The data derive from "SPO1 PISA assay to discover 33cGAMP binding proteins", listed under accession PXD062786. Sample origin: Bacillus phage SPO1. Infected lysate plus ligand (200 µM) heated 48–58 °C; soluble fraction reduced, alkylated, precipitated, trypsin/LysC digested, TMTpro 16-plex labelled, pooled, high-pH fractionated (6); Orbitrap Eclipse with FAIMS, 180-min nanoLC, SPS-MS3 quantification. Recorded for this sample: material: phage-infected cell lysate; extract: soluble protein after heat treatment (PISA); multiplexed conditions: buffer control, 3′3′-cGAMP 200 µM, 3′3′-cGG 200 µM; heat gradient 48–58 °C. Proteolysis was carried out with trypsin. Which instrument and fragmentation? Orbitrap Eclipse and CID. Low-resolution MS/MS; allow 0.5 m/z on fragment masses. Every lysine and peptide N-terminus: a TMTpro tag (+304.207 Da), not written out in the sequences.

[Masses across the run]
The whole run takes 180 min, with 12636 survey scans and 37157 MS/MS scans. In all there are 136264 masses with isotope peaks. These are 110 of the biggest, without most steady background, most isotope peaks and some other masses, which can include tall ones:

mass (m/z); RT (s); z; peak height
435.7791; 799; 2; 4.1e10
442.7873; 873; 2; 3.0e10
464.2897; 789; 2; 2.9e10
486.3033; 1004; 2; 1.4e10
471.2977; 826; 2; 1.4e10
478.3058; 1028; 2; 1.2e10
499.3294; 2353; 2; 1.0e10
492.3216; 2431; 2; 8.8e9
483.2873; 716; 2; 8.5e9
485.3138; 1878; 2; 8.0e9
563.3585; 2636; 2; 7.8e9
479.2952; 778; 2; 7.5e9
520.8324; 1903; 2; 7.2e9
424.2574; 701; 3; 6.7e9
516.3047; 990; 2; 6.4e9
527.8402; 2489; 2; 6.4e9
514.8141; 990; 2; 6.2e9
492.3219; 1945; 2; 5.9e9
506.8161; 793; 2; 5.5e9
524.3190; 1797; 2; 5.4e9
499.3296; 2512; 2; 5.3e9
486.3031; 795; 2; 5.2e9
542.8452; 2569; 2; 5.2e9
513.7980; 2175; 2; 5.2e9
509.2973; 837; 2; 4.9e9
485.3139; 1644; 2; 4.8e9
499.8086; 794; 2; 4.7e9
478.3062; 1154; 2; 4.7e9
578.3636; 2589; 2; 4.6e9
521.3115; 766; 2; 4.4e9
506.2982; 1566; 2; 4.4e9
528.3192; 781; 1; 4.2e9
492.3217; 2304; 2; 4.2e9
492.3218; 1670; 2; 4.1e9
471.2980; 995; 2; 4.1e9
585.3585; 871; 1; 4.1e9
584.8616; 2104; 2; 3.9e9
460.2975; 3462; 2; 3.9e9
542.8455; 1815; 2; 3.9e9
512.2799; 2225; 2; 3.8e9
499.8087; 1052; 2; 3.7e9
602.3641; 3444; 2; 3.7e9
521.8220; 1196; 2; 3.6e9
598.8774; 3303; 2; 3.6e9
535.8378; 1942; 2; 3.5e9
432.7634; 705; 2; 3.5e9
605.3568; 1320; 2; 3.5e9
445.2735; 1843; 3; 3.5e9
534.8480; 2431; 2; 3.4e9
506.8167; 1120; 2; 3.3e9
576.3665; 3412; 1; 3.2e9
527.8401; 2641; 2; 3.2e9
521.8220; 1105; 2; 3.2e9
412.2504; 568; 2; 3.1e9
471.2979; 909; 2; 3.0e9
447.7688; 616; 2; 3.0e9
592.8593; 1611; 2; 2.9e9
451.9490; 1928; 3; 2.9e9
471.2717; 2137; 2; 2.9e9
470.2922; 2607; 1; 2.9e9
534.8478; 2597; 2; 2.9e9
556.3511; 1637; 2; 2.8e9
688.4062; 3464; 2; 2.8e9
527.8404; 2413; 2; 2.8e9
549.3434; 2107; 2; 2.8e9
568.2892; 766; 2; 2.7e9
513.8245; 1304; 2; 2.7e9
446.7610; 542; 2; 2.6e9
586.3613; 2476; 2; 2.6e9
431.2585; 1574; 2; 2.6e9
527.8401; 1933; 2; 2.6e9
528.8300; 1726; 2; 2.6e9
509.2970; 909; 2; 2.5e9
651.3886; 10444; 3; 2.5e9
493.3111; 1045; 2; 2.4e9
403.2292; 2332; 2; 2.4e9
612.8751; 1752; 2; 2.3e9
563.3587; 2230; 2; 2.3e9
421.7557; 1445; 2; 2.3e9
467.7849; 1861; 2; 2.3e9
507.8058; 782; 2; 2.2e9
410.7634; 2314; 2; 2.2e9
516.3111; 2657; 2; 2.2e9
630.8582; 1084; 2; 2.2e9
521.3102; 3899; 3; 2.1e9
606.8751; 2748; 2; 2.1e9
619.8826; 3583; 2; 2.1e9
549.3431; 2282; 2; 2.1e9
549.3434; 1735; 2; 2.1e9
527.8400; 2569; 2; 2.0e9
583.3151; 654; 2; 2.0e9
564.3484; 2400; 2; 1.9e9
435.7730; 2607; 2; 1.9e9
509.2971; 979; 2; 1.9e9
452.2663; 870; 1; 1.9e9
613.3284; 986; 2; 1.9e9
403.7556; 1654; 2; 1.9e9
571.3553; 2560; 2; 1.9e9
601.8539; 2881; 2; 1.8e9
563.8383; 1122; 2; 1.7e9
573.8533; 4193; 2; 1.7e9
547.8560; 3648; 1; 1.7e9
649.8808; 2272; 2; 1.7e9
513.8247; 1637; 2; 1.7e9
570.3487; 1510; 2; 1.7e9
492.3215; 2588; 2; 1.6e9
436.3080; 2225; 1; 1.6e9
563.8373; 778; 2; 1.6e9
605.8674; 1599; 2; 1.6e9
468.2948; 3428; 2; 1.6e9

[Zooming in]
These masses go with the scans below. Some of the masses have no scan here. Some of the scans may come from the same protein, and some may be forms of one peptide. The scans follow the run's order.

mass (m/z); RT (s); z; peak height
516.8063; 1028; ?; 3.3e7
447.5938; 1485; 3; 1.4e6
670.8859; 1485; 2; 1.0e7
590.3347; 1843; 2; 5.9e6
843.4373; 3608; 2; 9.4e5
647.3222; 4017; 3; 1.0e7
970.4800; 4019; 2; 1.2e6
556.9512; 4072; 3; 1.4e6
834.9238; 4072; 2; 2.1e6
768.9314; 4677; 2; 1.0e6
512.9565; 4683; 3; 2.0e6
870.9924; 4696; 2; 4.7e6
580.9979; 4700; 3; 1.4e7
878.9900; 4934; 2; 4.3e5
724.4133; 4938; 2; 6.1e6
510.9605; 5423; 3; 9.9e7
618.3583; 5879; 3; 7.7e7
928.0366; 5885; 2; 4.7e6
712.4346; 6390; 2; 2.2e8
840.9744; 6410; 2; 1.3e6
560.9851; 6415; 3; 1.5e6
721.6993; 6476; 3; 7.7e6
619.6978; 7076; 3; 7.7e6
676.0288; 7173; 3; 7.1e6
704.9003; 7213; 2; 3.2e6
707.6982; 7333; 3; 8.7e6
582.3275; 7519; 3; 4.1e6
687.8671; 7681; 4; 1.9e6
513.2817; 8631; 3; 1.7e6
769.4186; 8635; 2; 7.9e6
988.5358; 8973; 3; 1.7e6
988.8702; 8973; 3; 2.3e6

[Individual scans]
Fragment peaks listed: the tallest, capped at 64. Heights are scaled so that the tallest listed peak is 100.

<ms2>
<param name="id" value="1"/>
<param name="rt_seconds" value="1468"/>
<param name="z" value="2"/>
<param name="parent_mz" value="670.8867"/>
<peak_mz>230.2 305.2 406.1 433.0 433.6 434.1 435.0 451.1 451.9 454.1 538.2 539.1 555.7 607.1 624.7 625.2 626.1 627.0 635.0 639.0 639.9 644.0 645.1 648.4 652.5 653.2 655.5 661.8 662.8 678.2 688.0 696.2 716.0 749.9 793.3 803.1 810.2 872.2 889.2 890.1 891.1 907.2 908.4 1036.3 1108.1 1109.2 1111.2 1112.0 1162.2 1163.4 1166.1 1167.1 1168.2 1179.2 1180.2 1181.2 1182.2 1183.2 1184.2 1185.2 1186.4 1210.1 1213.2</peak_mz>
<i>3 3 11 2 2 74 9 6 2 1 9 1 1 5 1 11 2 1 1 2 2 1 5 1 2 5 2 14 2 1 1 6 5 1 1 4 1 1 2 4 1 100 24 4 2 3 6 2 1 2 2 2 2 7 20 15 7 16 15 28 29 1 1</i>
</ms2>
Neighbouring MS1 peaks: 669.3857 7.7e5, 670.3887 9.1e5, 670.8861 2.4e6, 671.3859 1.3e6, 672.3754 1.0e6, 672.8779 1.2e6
Assigned peaks:
451.1,y1
538.2,y2
625.2,y3
696.2,y4
907.2,y6
434.1,b1
645.1,b3
716.0,b4
803.1,b5
433.0,y1-H2O
607.1,y3-H2O
889.2,y6-H2O
406.1,a1
661.8,precursor-H2O^2+
435.0,b1 13C
451.9,y1 13C
539.1,y2 13C
626.1,y3 13C
Possible peptides:
- EPNASSK, 0.99

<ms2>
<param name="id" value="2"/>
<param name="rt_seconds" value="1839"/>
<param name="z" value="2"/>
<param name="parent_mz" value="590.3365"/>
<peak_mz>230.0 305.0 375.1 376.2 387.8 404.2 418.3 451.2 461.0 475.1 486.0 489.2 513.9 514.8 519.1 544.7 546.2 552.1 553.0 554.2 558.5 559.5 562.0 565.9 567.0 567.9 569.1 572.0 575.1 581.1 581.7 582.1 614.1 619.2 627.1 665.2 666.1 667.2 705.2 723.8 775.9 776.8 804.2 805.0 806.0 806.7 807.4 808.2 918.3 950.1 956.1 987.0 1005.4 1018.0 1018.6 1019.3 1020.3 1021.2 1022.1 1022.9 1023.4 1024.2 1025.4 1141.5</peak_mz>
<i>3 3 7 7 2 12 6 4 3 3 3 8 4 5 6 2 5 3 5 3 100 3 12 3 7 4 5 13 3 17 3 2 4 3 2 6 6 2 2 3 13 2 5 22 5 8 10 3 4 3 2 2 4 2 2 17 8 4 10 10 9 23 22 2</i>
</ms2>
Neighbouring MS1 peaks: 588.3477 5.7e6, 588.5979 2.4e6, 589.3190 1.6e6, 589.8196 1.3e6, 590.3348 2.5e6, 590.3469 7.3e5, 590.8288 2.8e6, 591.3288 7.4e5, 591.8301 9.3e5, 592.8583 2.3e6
Assigned peaks:
375.1,y3
705.2,y7
775.9,y8
404.2,b1
475.1,b2
562.0,b3
619.2,b4
805.0,b6
918.3,b7
1005.4,b8
486.0,y4-H2O
581.1,precursor-H2O^2+
776.8,y8 13C
806.0,b6 13C
Possible peptides:
- VASGGELSR, 0.98

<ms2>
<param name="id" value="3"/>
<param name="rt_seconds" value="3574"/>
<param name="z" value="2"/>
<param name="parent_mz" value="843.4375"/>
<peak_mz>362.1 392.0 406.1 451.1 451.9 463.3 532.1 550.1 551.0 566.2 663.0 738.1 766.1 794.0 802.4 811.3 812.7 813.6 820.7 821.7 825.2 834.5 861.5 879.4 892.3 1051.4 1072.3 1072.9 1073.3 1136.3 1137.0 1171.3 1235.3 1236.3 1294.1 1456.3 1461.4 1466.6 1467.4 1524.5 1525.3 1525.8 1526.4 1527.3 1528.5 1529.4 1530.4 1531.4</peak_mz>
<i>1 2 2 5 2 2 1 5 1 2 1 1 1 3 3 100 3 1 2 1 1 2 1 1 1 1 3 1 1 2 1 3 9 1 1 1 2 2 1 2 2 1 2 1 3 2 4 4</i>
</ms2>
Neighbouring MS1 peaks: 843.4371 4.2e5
Assigned peaks:
451.1,y1
566.2,y2
1136.3,y6
392.0,b1
550.1,b3
1235.3,b8
551.0,b3 13C
1236.3,b8 13C
Possible peptides:
- SASPM(ox)YYDK, 0.90

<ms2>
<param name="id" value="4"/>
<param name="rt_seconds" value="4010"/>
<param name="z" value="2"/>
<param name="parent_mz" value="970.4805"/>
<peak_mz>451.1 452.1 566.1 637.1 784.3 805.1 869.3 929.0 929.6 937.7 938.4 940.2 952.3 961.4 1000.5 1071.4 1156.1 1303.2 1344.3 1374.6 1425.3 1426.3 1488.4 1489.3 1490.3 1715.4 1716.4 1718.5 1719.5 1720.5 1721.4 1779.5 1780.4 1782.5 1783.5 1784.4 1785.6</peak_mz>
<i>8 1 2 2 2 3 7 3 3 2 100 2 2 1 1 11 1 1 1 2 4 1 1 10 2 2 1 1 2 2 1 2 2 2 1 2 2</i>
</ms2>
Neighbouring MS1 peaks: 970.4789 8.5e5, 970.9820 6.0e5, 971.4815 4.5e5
Assigned peaks:
451.1,y1
637.1,y3
784.3,y4
1071.4,y7
869.3,b6
940.2,b7
1489.3,b12
1490.3,b12 13C
Possible peptides:
- M(ox)GSGTDASEFADK, 0.99

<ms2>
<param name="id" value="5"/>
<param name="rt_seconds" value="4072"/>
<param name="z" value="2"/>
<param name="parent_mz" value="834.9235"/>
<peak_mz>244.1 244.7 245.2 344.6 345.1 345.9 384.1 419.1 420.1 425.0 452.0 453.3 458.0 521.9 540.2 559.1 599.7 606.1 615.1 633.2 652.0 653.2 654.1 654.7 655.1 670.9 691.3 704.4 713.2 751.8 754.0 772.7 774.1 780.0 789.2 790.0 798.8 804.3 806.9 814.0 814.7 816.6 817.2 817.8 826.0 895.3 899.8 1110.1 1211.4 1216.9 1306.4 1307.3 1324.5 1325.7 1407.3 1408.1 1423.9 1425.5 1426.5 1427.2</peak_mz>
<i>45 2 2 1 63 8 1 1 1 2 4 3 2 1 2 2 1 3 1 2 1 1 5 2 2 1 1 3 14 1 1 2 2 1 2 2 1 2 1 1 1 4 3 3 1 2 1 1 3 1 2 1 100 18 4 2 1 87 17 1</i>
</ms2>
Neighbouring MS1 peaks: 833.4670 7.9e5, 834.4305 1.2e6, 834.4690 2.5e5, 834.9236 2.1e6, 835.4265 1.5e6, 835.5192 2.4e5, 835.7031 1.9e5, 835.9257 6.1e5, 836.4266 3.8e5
Assigned peaks:
244.1,y2
345.1,y3
458.0,y4
452.0,b1
1211.4,b8
1324.5,b9
1425.5,b10
1306.4,b9-H2O
1307.3,b9-H2O 13C
1426.5,b10 13C
Possible peptides:
- M(ox)SIQDTNTITPQ, 0.99

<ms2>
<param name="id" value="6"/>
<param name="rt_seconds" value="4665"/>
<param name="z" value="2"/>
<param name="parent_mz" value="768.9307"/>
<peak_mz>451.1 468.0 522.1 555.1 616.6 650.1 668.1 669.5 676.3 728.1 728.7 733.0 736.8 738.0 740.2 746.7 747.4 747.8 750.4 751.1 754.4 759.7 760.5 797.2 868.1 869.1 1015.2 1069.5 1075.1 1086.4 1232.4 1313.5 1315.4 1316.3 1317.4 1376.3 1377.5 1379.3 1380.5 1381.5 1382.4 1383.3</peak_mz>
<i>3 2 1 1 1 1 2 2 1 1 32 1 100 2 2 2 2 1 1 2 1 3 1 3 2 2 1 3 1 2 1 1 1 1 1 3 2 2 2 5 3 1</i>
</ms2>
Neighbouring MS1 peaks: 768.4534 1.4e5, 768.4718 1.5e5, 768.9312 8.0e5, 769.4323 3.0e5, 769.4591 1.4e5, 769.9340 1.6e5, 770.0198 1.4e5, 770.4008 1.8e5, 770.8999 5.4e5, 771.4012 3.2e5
Assigned peaks:
451.1,y1
522.1,y2
740.2,y4
1069.5,y7
468.0,b1
668.1,b3
797.2,b4
868.1,b5
1086.4,b7
759.7,precursor-H2O^2+
Possible peptides:
- YSIEAM(ox)AK, 0.90

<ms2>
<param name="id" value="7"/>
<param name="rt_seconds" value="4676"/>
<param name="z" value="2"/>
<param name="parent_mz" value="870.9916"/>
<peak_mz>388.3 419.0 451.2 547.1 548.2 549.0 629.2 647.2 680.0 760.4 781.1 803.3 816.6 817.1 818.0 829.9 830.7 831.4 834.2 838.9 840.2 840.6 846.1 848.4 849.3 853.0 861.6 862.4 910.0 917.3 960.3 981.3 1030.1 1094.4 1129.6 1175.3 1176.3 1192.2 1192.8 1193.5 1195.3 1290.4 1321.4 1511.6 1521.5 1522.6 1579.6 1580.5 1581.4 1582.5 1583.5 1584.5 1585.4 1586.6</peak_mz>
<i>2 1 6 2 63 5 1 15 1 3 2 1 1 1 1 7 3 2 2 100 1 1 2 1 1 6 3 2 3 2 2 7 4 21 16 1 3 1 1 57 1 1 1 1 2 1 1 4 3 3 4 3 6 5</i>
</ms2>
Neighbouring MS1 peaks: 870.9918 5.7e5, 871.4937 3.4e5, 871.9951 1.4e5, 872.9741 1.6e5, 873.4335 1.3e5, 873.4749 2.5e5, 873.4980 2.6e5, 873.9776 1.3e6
Assigned peaks:
451.2,y1
548.2,y2
647.2,y3
760.4,y4
831.4,y5
960.3,y6
781.1,b4
910.0,b5
981.3,b6
1094.4,b7
1193.5,b8
1176.3,b8-NH3
Possible peptides:
- NM(ox)NTEAIVPK, 0.99

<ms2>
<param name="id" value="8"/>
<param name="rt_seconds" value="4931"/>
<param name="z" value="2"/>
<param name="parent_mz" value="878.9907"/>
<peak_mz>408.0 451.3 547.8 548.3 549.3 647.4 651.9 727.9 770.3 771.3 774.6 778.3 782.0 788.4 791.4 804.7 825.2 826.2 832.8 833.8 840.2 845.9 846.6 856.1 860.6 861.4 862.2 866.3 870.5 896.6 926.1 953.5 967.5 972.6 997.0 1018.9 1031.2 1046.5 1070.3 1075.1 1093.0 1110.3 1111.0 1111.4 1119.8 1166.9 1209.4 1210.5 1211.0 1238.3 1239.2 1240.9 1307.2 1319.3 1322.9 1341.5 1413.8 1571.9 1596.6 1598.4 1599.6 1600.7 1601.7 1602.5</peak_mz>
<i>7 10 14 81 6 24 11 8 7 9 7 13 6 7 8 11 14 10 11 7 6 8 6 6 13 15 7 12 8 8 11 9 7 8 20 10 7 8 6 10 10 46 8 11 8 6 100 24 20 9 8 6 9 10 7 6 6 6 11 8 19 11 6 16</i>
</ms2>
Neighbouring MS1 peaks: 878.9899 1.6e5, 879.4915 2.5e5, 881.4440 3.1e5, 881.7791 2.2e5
Compared with scan 7, the neutral mass is about 16.00 Da heavier. The peaks in common include scan 7's y1, y2 and y3. Moved by the same mass: scan 7's b5 to 926.1, b7 to 1110.3, b8 to 1209.4.
Assigned peaks:
451.3,y1
548.3,y2
647.4,y3
926.1,b5
1110.3,b7
1209.4,b8
549.3,y2 13C
1210.5,b8 13C
Possible peptides:
- NM(diox)NTEAIVPK, 0.85
- other, 0.15

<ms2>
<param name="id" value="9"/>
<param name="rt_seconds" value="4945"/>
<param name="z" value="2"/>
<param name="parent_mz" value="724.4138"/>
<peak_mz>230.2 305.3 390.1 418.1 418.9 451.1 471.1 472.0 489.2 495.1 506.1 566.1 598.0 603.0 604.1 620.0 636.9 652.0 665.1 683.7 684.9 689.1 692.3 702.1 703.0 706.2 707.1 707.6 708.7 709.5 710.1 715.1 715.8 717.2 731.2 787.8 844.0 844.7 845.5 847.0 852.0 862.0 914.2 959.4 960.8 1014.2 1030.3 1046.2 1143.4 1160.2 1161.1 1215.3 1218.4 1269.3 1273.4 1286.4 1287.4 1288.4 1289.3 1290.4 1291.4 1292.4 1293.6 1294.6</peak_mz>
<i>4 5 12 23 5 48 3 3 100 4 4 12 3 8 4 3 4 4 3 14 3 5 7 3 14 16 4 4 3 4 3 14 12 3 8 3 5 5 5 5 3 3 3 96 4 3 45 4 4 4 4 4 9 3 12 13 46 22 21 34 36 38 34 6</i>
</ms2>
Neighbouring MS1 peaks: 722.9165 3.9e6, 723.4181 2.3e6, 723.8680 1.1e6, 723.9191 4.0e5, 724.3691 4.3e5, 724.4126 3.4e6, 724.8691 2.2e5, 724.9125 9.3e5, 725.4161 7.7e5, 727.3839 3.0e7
Assigned peaks:
717.2,y6
845.5,y7
1030.3,y9
418.1,b1
603.0,b3
731.2,b4
1273.4,b9
1143.4,b8-NH3
390.1,a1
489.2,b2 or y4
959.4,y8 or b6
715.1,precursor-H2O^2+
Possible peptides:
- IANQIDSNIR, 0.99

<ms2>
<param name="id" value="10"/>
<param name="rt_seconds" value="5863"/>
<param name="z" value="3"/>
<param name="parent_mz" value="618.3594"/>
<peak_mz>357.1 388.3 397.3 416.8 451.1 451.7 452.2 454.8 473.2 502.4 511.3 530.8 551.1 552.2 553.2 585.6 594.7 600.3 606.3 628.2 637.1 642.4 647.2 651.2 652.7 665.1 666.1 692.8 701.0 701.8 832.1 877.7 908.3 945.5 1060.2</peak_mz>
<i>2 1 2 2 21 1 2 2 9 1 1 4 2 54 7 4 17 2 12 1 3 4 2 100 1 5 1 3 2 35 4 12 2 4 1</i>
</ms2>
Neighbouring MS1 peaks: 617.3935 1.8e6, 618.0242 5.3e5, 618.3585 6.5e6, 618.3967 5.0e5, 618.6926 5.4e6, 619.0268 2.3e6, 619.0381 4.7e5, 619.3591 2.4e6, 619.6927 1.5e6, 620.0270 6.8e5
Assigned peaks:
451.1,y1
552.2,y2
665.1,y3
908.3,y5
647.2,b3
832.1,b5
416.8,b5^2+
945.5,b6
473.2,b6^2+
530.8,b7^2+
651.2,b9^2+
701.8,b10^2+
585.6,b8-H2O^2+
642.4,b9-H2O^2+
692.8,b10-H2O^2+
594.7,b8^2+ or y8-H2O^2+
553.2,y2 13C
666.1,y3 13C
Possible peptides:
- ENVGQIDQITK, 0.99

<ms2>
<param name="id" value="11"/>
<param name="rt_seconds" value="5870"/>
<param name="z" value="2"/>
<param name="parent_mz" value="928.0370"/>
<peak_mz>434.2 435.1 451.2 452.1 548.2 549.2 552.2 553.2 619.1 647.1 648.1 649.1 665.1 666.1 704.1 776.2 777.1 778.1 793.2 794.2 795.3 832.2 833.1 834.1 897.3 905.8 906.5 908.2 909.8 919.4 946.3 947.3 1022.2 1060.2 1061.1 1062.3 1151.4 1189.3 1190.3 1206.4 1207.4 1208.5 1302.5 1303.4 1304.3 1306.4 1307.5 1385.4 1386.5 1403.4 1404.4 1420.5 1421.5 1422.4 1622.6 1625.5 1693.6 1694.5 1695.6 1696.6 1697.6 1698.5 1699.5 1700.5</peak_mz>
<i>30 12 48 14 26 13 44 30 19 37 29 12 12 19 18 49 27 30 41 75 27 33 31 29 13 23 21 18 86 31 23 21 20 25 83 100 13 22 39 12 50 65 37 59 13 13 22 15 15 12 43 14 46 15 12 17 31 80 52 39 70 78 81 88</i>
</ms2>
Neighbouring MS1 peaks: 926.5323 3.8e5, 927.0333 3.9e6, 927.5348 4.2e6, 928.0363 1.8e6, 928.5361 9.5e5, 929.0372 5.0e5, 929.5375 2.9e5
Assigned peaks:
451.2,y1
552.2,y2
665.1,y3
794.2,y4
1022.2,y6
1207.4,y8
1306.4,y9
1420.5,y10
548.2,b2
647.1,b3
704.1,b4
832.2,b5
1060.2,b7
1189.3,b8
1302.5,b9
1403.4,b10
1386.5,b10-NH3
619.1,a3
434.2,b1 or y1-NH3
452.1,y1 13C
795.3,y4 13C
Possible peptides:
- ENVGQIDQ(deam)ITK picked at isotope +1, 0.50
- ENVGQ(deam)IDQITK picked at isotope +1, 0.25
- EN(deam)VGQIDQITK picked at isotope +1, 0.10
- other, 0.15

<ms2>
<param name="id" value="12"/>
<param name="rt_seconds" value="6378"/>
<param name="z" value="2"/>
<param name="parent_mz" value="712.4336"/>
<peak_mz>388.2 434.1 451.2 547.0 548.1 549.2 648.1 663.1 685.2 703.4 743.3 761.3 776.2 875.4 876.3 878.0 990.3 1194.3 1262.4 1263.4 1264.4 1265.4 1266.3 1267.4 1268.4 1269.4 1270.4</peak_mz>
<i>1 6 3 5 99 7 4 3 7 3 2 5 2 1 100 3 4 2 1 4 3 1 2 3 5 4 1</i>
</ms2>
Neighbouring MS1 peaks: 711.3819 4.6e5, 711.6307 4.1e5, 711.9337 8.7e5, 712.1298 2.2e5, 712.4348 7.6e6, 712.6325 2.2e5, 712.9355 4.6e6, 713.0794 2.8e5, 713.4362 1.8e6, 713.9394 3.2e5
Assigned peaks:
451.2,y1
548.1,y2
663.1,y3
990.3,y6
547.0,b2
648.1,b3
761.3,b4
876.3,b5
743.3,b4-H2O
703.4,precursor-H2O^2+
549.2,y2 13C
Possible peptides:
- ELTLDPK, 0.99

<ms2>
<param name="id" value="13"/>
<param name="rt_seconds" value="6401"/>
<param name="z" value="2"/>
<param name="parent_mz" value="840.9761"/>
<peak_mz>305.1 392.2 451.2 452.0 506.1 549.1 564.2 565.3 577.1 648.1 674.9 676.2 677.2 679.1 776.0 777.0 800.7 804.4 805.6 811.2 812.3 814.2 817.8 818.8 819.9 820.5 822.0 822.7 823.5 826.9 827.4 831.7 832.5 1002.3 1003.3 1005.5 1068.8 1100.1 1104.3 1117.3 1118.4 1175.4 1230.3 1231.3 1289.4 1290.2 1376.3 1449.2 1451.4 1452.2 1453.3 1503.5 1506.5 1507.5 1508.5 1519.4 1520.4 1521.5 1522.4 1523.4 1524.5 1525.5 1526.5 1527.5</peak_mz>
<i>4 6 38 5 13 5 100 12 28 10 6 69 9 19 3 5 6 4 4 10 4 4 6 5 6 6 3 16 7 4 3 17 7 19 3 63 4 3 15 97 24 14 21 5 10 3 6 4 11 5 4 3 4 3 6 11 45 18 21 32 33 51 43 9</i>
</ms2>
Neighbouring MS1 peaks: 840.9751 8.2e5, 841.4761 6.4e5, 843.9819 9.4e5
Assigned peaks:
451.2,y1
564.2,y2
679.1,y3
1005.5,y5
1104.3,y6
1175.4,y7
1289.4,y8
392.2,b1
506.1,b2
577.1,b3
676.2,b4
1002.3,b6
1117.3,b7
1230.3,b8
549.1,a3
811.2,a5
831.7,precursor-H2O^2+
565.3,y2 13C
677.2,b4 13C
1003.3,b6 13C
1118.4,b7 13C
1231.3,b8 13C
1290.2,y8 13C
Possible peptides:
- SNAVYYDLK, 0.99

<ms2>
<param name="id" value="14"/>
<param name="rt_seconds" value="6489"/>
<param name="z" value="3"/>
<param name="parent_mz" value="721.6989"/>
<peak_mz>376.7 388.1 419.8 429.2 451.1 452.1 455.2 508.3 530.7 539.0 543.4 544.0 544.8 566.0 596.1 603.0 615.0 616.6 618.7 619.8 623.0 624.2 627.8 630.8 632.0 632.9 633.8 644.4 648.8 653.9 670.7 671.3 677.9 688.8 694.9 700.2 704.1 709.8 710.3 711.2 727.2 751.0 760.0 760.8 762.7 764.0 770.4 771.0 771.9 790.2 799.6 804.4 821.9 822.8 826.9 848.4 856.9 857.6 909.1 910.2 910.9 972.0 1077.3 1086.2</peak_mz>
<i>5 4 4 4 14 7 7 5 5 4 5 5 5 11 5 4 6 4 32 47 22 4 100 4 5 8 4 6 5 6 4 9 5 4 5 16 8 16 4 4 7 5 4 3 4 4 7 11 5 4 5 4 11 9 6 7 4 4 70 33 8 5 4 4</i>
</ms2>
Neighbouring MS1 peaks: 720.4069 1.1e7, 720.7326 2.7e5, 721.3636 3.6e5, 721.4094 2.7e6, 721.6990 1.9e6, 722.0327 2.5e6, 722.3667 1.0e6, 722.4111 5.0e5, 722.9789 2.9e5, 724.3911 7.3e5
Assigned peaks:
451.1,y1
566.0,y2
623.0,y3
1086.2,y7
627.8,y9^2+
671.3,y10^2+
751.0,b4
909.1,b6
1077.3,b8
771.0,b12^2+
618.7,y9-H2O^2+
910.2,b6 13C
Possible peptides:
- FALDASPANDM(ox)SGDK, 0.99

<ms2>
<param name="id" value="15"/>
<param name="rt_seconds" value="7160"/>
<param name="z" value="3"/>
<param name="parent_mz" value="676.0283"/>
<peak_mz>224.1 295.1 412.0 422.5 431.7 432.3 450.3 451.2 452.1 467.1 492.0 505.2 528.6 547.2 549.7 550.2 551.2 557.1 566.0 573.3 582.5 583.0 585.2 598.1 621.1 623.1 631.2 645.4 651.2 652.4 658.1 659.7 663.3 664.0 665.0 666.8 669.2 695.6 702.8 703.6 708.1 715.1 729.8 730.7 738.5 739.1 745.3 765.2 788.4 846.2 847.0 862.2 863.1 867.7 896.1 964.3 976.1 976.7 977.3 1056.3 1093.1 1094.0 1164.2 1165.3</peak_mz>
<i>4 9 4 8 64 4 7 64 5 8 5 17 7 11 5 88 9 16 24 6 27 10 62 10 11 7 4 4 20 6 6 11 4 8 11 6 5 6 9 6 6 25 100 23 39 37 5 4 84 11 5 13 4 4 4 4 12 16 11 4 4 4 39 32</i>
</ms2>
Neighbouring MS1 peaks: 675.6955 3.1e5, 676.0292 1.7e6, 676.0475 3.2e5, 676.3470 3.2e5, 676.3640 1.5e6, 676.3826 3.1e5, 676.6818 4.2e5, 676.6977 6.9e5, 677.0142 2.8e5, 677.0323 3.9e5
Assigned peaks:
451.2,y1
550.2,y2
621.1,y3
708.1,y4
765.2,y5
862.2,y6
431.7,y6^2+
467.1,y7^2+
715.1,y11^2+
964.3,b5
1093.1,b6
547.2,b6^2+
1164.2,b7
582.5,b7^2+
631.2,b8^2+
659.7,b9^2+
702.8,b10^2+
738.5,b11^2+
788.4,b12^2+
422.5,y6-H2O^2+
729.8,b11-H2O^2+
452.1,y1 13C
551.2,y2 13C
863.1,y6 13C
1165.3,b7 13C
Possible peptides:
- EYYFGEAPGSAVK, 0.98

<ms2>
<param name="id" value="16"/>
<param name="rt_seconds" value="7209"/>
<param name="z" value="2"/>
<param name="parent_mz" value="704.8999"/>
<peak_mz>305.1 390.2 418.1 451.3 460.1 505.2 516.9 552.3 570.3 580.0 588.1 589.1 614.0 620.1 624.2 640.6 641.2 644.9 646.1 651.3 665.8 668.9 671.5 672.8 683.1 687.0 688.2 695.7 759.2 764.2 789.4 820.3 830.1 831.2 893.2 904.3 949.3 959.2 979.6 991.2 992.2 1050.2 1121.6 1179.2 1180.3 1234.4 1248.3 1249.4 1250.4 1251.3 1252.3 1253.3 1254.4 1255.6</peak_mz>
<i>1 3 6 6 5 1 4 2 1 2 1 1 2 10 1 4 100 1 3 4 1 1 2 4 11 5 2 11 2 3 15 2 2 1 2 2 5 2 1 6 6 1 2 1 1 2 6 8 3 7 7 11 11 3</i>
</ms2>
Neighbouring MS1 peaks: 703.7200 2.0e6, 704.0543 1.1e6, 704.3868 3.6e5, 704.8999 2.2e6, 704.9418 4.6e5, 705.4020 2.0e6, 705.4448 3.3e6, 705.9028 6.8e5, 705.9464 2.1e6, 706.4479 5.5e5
Assigned peaks:
460.1,y4
789.4,y7
991.2,y9
418.1,b1
620.1,b3
949.3,b6
1234.4,b9
390.2,a1
695.7,precursor-H2O^2+
Possible peptides:
- LSDSLETALR, 0.99

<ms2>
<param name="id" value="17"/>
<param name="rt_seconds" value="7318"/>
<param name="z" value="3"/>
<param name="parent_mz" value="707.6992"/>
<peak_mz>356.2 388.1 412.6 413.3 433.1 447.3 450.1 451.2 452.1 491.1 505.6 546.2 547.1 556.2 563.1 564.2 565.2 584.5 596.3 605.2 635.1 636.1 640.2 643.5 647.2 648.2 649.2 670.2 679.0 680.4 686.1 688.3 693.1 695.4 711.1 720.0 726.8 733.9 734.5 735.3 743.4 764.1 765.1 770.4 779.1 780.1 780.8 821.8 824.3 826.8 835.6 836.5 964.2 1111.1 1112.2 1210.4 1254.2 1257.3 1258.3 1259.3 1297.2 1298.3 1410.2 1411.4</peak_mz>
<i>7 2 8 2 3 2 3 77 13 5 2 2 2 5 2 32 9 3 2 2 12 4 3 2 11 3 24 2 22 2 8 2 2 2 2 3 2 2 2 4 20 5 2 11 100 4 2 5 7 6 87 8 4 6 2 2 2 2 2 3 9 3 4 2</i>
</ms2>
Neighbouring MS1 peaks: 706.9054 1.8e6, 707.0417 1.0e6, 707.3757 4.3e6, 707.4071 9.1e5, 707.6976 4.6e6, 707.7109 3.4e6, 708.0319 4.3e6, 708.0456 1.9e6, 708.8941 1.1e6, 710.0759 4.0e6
Assigned peaks:
451.2,y1
564.2,y2
356.2,y3^2+
824.3,y4
412.6,y4^2+
491.1,b1
720.0,b3
964.2,b5
1111.1,b6
556.2,b6^2+
584.5,b7^2+
1297.2,b8
649.2,b8^2+
779.1,b10^2+
835.6,b11^2+
433.1,y1-H2O
640.2,b8-H2O^2+
770.4,b10-H2O^2+
826.8,b11-H2O^2+
635.1,y8-NH3^2+ or y8-H2O^2+
452.1,y1 13C
565.2,y2 13C
1112.2,b6 13C
1298.3,b8 13C
Possible peptides:
- WTQDEM(ox)GEIM(ox)IK, 0.99

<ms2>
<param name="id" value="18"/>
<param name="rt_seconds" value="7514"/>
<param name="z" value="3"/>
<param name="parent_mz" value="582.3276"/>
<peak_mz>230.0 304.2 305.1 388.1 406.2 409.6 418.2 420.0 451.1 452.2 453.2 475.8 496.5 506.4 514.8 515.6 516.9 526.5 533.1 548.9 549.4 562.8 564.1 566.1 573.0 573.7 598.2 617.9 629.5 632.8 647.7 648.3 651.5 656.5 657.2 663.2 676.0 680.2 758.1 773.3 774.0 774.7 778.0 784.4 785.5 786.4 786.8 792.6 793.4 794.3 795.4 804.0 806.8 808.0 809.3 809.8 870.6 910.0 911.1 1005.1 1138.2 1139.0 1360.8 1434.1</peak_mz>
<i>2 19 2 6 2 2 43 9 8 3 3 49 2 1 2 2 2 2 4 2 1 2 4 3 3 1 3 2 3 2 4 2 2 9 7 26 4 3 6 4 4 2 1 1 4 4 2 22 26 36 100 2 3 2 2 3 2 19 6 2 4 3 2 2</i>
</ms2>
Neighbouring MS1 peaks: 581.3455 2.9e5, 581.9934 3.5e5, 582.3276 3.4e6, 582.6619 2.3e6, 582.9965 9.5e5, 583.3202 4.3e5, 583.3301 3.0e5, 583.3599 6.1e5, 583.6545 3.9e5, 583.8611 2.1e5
Assigned peaks:
451.1,y1
304.2,y2^2+
418.2,y4^2+
475.8,y5^2+
663.2,y8^2+
420.0,b1
680.2,b3
795.4,b4
910.0,b5
1138.2,b7
647.7,b8^2+
452.2,y1 13C
911.1,b5 13C
Possible peptides:
- DIFDDIDRK, 0.98

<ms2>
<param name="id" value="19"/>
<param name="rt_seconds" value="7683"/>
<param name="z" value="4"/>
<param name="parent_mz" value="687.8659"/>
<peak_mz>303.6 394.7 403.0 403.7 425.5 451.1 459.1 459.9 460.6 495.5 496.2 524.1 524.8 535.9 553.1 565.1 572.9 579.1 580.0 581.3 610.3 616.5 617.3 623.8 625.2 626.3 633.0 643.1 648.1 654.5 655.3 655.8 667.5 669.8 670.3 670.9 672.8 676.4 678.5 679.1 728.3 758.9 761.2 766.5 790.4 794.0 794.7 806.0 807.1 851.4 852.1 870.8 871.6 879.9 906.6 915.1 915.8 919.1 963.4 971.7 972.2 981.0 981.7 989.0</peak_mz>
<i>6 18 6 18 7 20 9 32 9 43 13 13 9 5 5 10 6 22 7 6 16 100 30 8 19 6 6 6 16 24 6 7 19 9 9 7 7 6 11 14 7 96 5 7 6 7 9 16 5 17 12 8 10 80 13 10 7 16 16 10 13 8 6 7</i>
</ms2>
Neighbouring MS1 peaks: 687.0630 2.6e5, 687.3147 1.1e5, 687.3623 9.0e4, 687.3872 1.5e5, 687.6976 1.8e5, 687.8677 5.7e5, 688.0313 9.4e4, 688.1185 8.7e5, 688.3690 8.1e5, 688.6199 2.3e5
Assigned peaks:
579.1,y7^2+
758.9,y10^2+
794.0,y11^2+
851.4,y12^2+
879.9,y13^2+
971.7,y15^2+
648.1,y15^3+
459.1,b2
806.0,b5
495.5,b7^2+
616.5,b10^2+
459.9,y5^2+ or b6^2+
915.1,y14^2+ or b15^2+
919.1,b6 or y5
807.1,b5 13C
Possible peptides:
- PGM(ox)TVIAGNAFPDTHPEIEK, 0.98

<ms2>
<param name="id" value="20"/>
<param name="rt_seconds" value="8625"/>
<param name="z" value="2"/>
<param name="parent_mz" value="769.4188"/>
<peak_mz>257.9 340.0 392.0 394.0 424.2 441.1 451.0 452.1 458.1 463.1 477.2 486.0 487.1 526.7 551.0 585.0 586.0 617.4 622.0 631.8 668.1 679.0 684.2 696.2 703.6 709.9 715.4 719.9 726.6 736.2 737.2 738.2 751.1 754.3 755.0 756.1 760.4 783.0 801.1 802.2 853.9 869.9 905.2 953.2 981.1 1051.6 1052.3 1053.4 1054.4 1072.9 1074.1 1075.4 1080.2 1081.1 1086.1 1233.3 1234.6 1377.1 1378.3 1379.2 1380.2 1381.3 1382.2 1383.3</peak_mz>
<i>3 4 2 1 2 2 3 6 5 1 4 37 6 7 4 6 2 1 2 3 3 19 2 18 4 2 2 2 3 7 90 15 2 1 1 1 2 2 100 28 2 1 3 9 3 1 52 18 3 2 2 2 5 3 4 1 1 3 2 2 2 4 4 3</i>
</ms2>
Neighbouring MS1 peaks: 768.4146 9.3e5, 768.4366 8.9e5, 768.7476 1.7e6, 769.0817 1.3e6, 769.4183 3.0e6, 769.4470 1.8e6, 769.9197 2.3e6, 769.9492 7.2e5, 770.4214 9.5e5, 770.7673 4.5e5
Assigned peaks:
458.1,y4
801.1,y7
452.1,b1
551.0,b2
622.0,b3
737.2,b4
981.1,b6
1080.2,b7
424.2,a1
953.2,a6
1052.3,a7
738.2,b4 13C
802.2,y7 13C
1081.1,b7 13C
Possible peptides:
- FVADPFVPGER, 0.95

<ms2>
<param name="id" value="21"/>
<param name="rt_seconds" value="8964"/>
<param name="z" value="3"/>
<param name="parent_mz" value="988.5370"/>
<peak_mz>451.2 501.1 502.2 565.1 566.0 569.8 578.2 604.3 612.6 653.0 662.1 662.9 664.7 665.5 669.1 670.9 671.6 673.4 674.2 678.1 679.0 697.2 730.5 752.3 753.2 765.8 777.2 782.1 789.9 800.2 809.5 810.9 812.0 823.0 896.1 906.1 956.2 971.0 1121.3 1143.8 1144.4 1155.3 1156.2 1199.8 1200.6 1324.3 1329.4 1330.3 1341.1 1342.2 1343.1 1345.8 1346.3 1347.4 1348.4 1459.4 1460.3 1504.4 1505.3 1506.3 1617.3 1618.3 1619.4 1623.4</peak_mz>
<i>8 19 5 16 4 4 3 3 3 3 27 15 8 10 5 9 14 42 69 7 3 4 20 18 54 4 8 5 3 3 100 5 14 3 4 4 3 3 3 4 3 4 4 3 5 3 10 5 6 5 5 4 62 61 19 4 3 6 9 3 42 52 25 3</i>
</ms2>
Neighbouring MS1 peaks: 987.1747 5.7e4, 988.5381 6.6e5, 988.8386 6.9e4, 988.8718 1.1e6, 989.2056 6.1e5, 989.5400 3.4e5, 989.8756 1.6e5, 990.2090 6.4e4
Assigned peaks:
451.2,y1
565.1,y2
678.1,y3
777.2,y4
1121.3,y7
1346.3,y9
674.2,y9^2+
730.5,y10^2+
812.0,y11^2+
501.1,b2
697.2,b4
1155.3,b9
671.6,b11^2+
1504.4,b12
753.2,b12^2+
809.5,b13^2+
1199.8,b20^2+
1329.4,y9-NH3
662.1,b11-H2O^2+
800.2,b13-H2O^2+
502.2,b2 13C
566.0,y2 13C
679.0,y3 13C
1330.3,y9-NH3 13C
1347.4,y9 13C
Possible peptides:
- PVPVDGNGDSVYIPQTNEVINK, 0.99

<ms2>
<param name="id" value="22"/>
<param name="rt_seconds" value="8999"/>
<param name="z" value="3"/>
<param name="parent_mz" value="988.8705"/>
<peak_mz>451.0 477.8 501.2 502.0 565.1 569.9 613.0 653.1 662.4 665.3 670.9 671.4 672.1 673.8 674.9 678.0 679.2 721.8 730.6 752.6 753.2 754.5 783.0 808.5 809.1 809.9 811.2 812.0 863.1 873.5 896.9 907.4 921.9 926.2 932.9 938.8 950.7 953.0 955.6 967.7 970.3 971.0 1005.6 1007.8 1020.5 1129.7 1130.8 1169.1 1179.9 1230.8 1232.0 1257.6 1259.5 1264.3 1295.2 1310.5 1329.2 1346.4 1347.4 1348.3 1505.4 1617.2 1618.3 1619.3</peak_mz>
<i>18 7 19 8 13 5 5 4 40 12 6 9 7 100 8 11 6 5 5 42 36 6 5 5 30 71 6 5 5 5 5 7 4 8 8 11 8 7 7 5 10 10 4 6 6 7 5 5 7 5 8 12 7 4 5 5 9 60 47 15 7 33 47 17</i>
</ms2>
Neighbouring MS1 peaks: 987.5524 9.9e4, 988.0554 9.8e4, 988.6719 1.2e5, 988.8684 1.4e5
Assigned peaks:
451.0,y1
565.1,y2
678.0,y3
1346.4,y9
673.8,y9^2+
1232.0,y20^2+
501.2,b2
671.4,b11^2+
752.6,b12^2+
809.9,b13^2+
921.9,b15^2+
1257.6,b21^2+
662.4,b11-H2O^2+
502.0,b2 13C
1347.4,y9 13C
Possible peptides:
- PVPVDGNGDSVYIPQTNEVINK picked at isotope +1, 0.75
- PVPVDGN(deam)GDSVYIPQTNEVINK, 0.15
The extra dalton could be deamidation or an isotope peak.

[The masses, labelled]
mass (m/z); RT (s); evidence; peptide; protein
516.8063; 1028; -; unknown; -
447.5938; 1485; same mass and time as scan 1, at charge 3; EPNASSK; Gp13.1 (B6V2Q1)
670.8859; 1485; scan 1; EPNASSK; Gp13.1 (B6V2Q1)
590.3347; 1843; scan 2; VASGGELSR; -
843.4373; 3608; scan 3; SASPM(ox)YYDK; -
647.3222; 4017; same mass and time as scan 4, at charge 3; M(ox)GSGTDASEFADK; -
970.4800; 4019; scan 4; M(ox)GSGTDASEFADK; -
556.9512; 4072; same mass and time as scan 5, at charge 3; M(ox)SIQDTNTITPQ; -
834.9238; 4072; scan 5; M(ox)SIQDTNTITPQ; -
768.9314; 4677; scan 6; YSIEAM(ox)AK; -
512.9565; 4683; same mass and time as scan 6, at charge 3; YSIEAM(ox)AK; -
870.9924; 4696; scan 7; NM(ox)NTEAIVPK; -
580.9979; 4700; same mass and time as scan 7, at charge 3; NM(ox)NTEAIVPK; -
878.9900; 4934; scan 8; NM(diox)NTEAIVPK; -
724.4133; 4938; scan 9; IANQIDSNIR; -
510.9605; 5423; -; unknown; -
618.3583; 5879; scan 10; ENVGQIDQITK; -
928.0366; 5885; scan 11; ENVGQIDQ(deam)ITK picked at isotope +1 (uncertain); -
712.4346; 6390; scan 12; ELTLDPK; -
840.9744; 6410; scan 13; SNAVYYDLK; -
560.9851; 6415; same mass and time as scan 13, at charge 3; SNAVYYDLK; -
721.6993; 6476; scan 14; FALDASPANDM(ox)SGDK; -
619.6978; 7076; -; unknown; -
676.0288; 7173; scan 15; EYYFGEAPGSAVK; Gp13.1 (B6V2Q1)
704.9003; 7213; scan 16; LSDSLETALR; -
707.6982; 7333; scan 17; WTQDEM(ox)GEIM(ox)IK; -
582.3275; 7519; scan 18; DIFDDIDRK; -
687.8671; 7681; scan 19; PGM(ox)TVIAGNAFPDTHPEIEK; -
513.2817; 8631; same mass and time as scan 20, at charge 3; FVADPFVPGER; -
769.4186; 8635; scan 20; FVADPFVPGER; -
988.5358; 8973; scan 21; PVPVDGNGDSVYIPQTNEVINK; Gp13.1 (B6V2Q1)
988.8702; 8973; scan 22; PVPVDGNGDSVYIPQTNEVINK picked at isotope +1 (uncertain); Gp13.1 (B6V2Q1)

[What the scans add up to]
- Scans 1, 15, 21 and 22: 3 peptides of Gp13.1 (13.1, B6V2Q1). These scans cover residues 2-23, 148-160 and 209-215 of its 229 residues.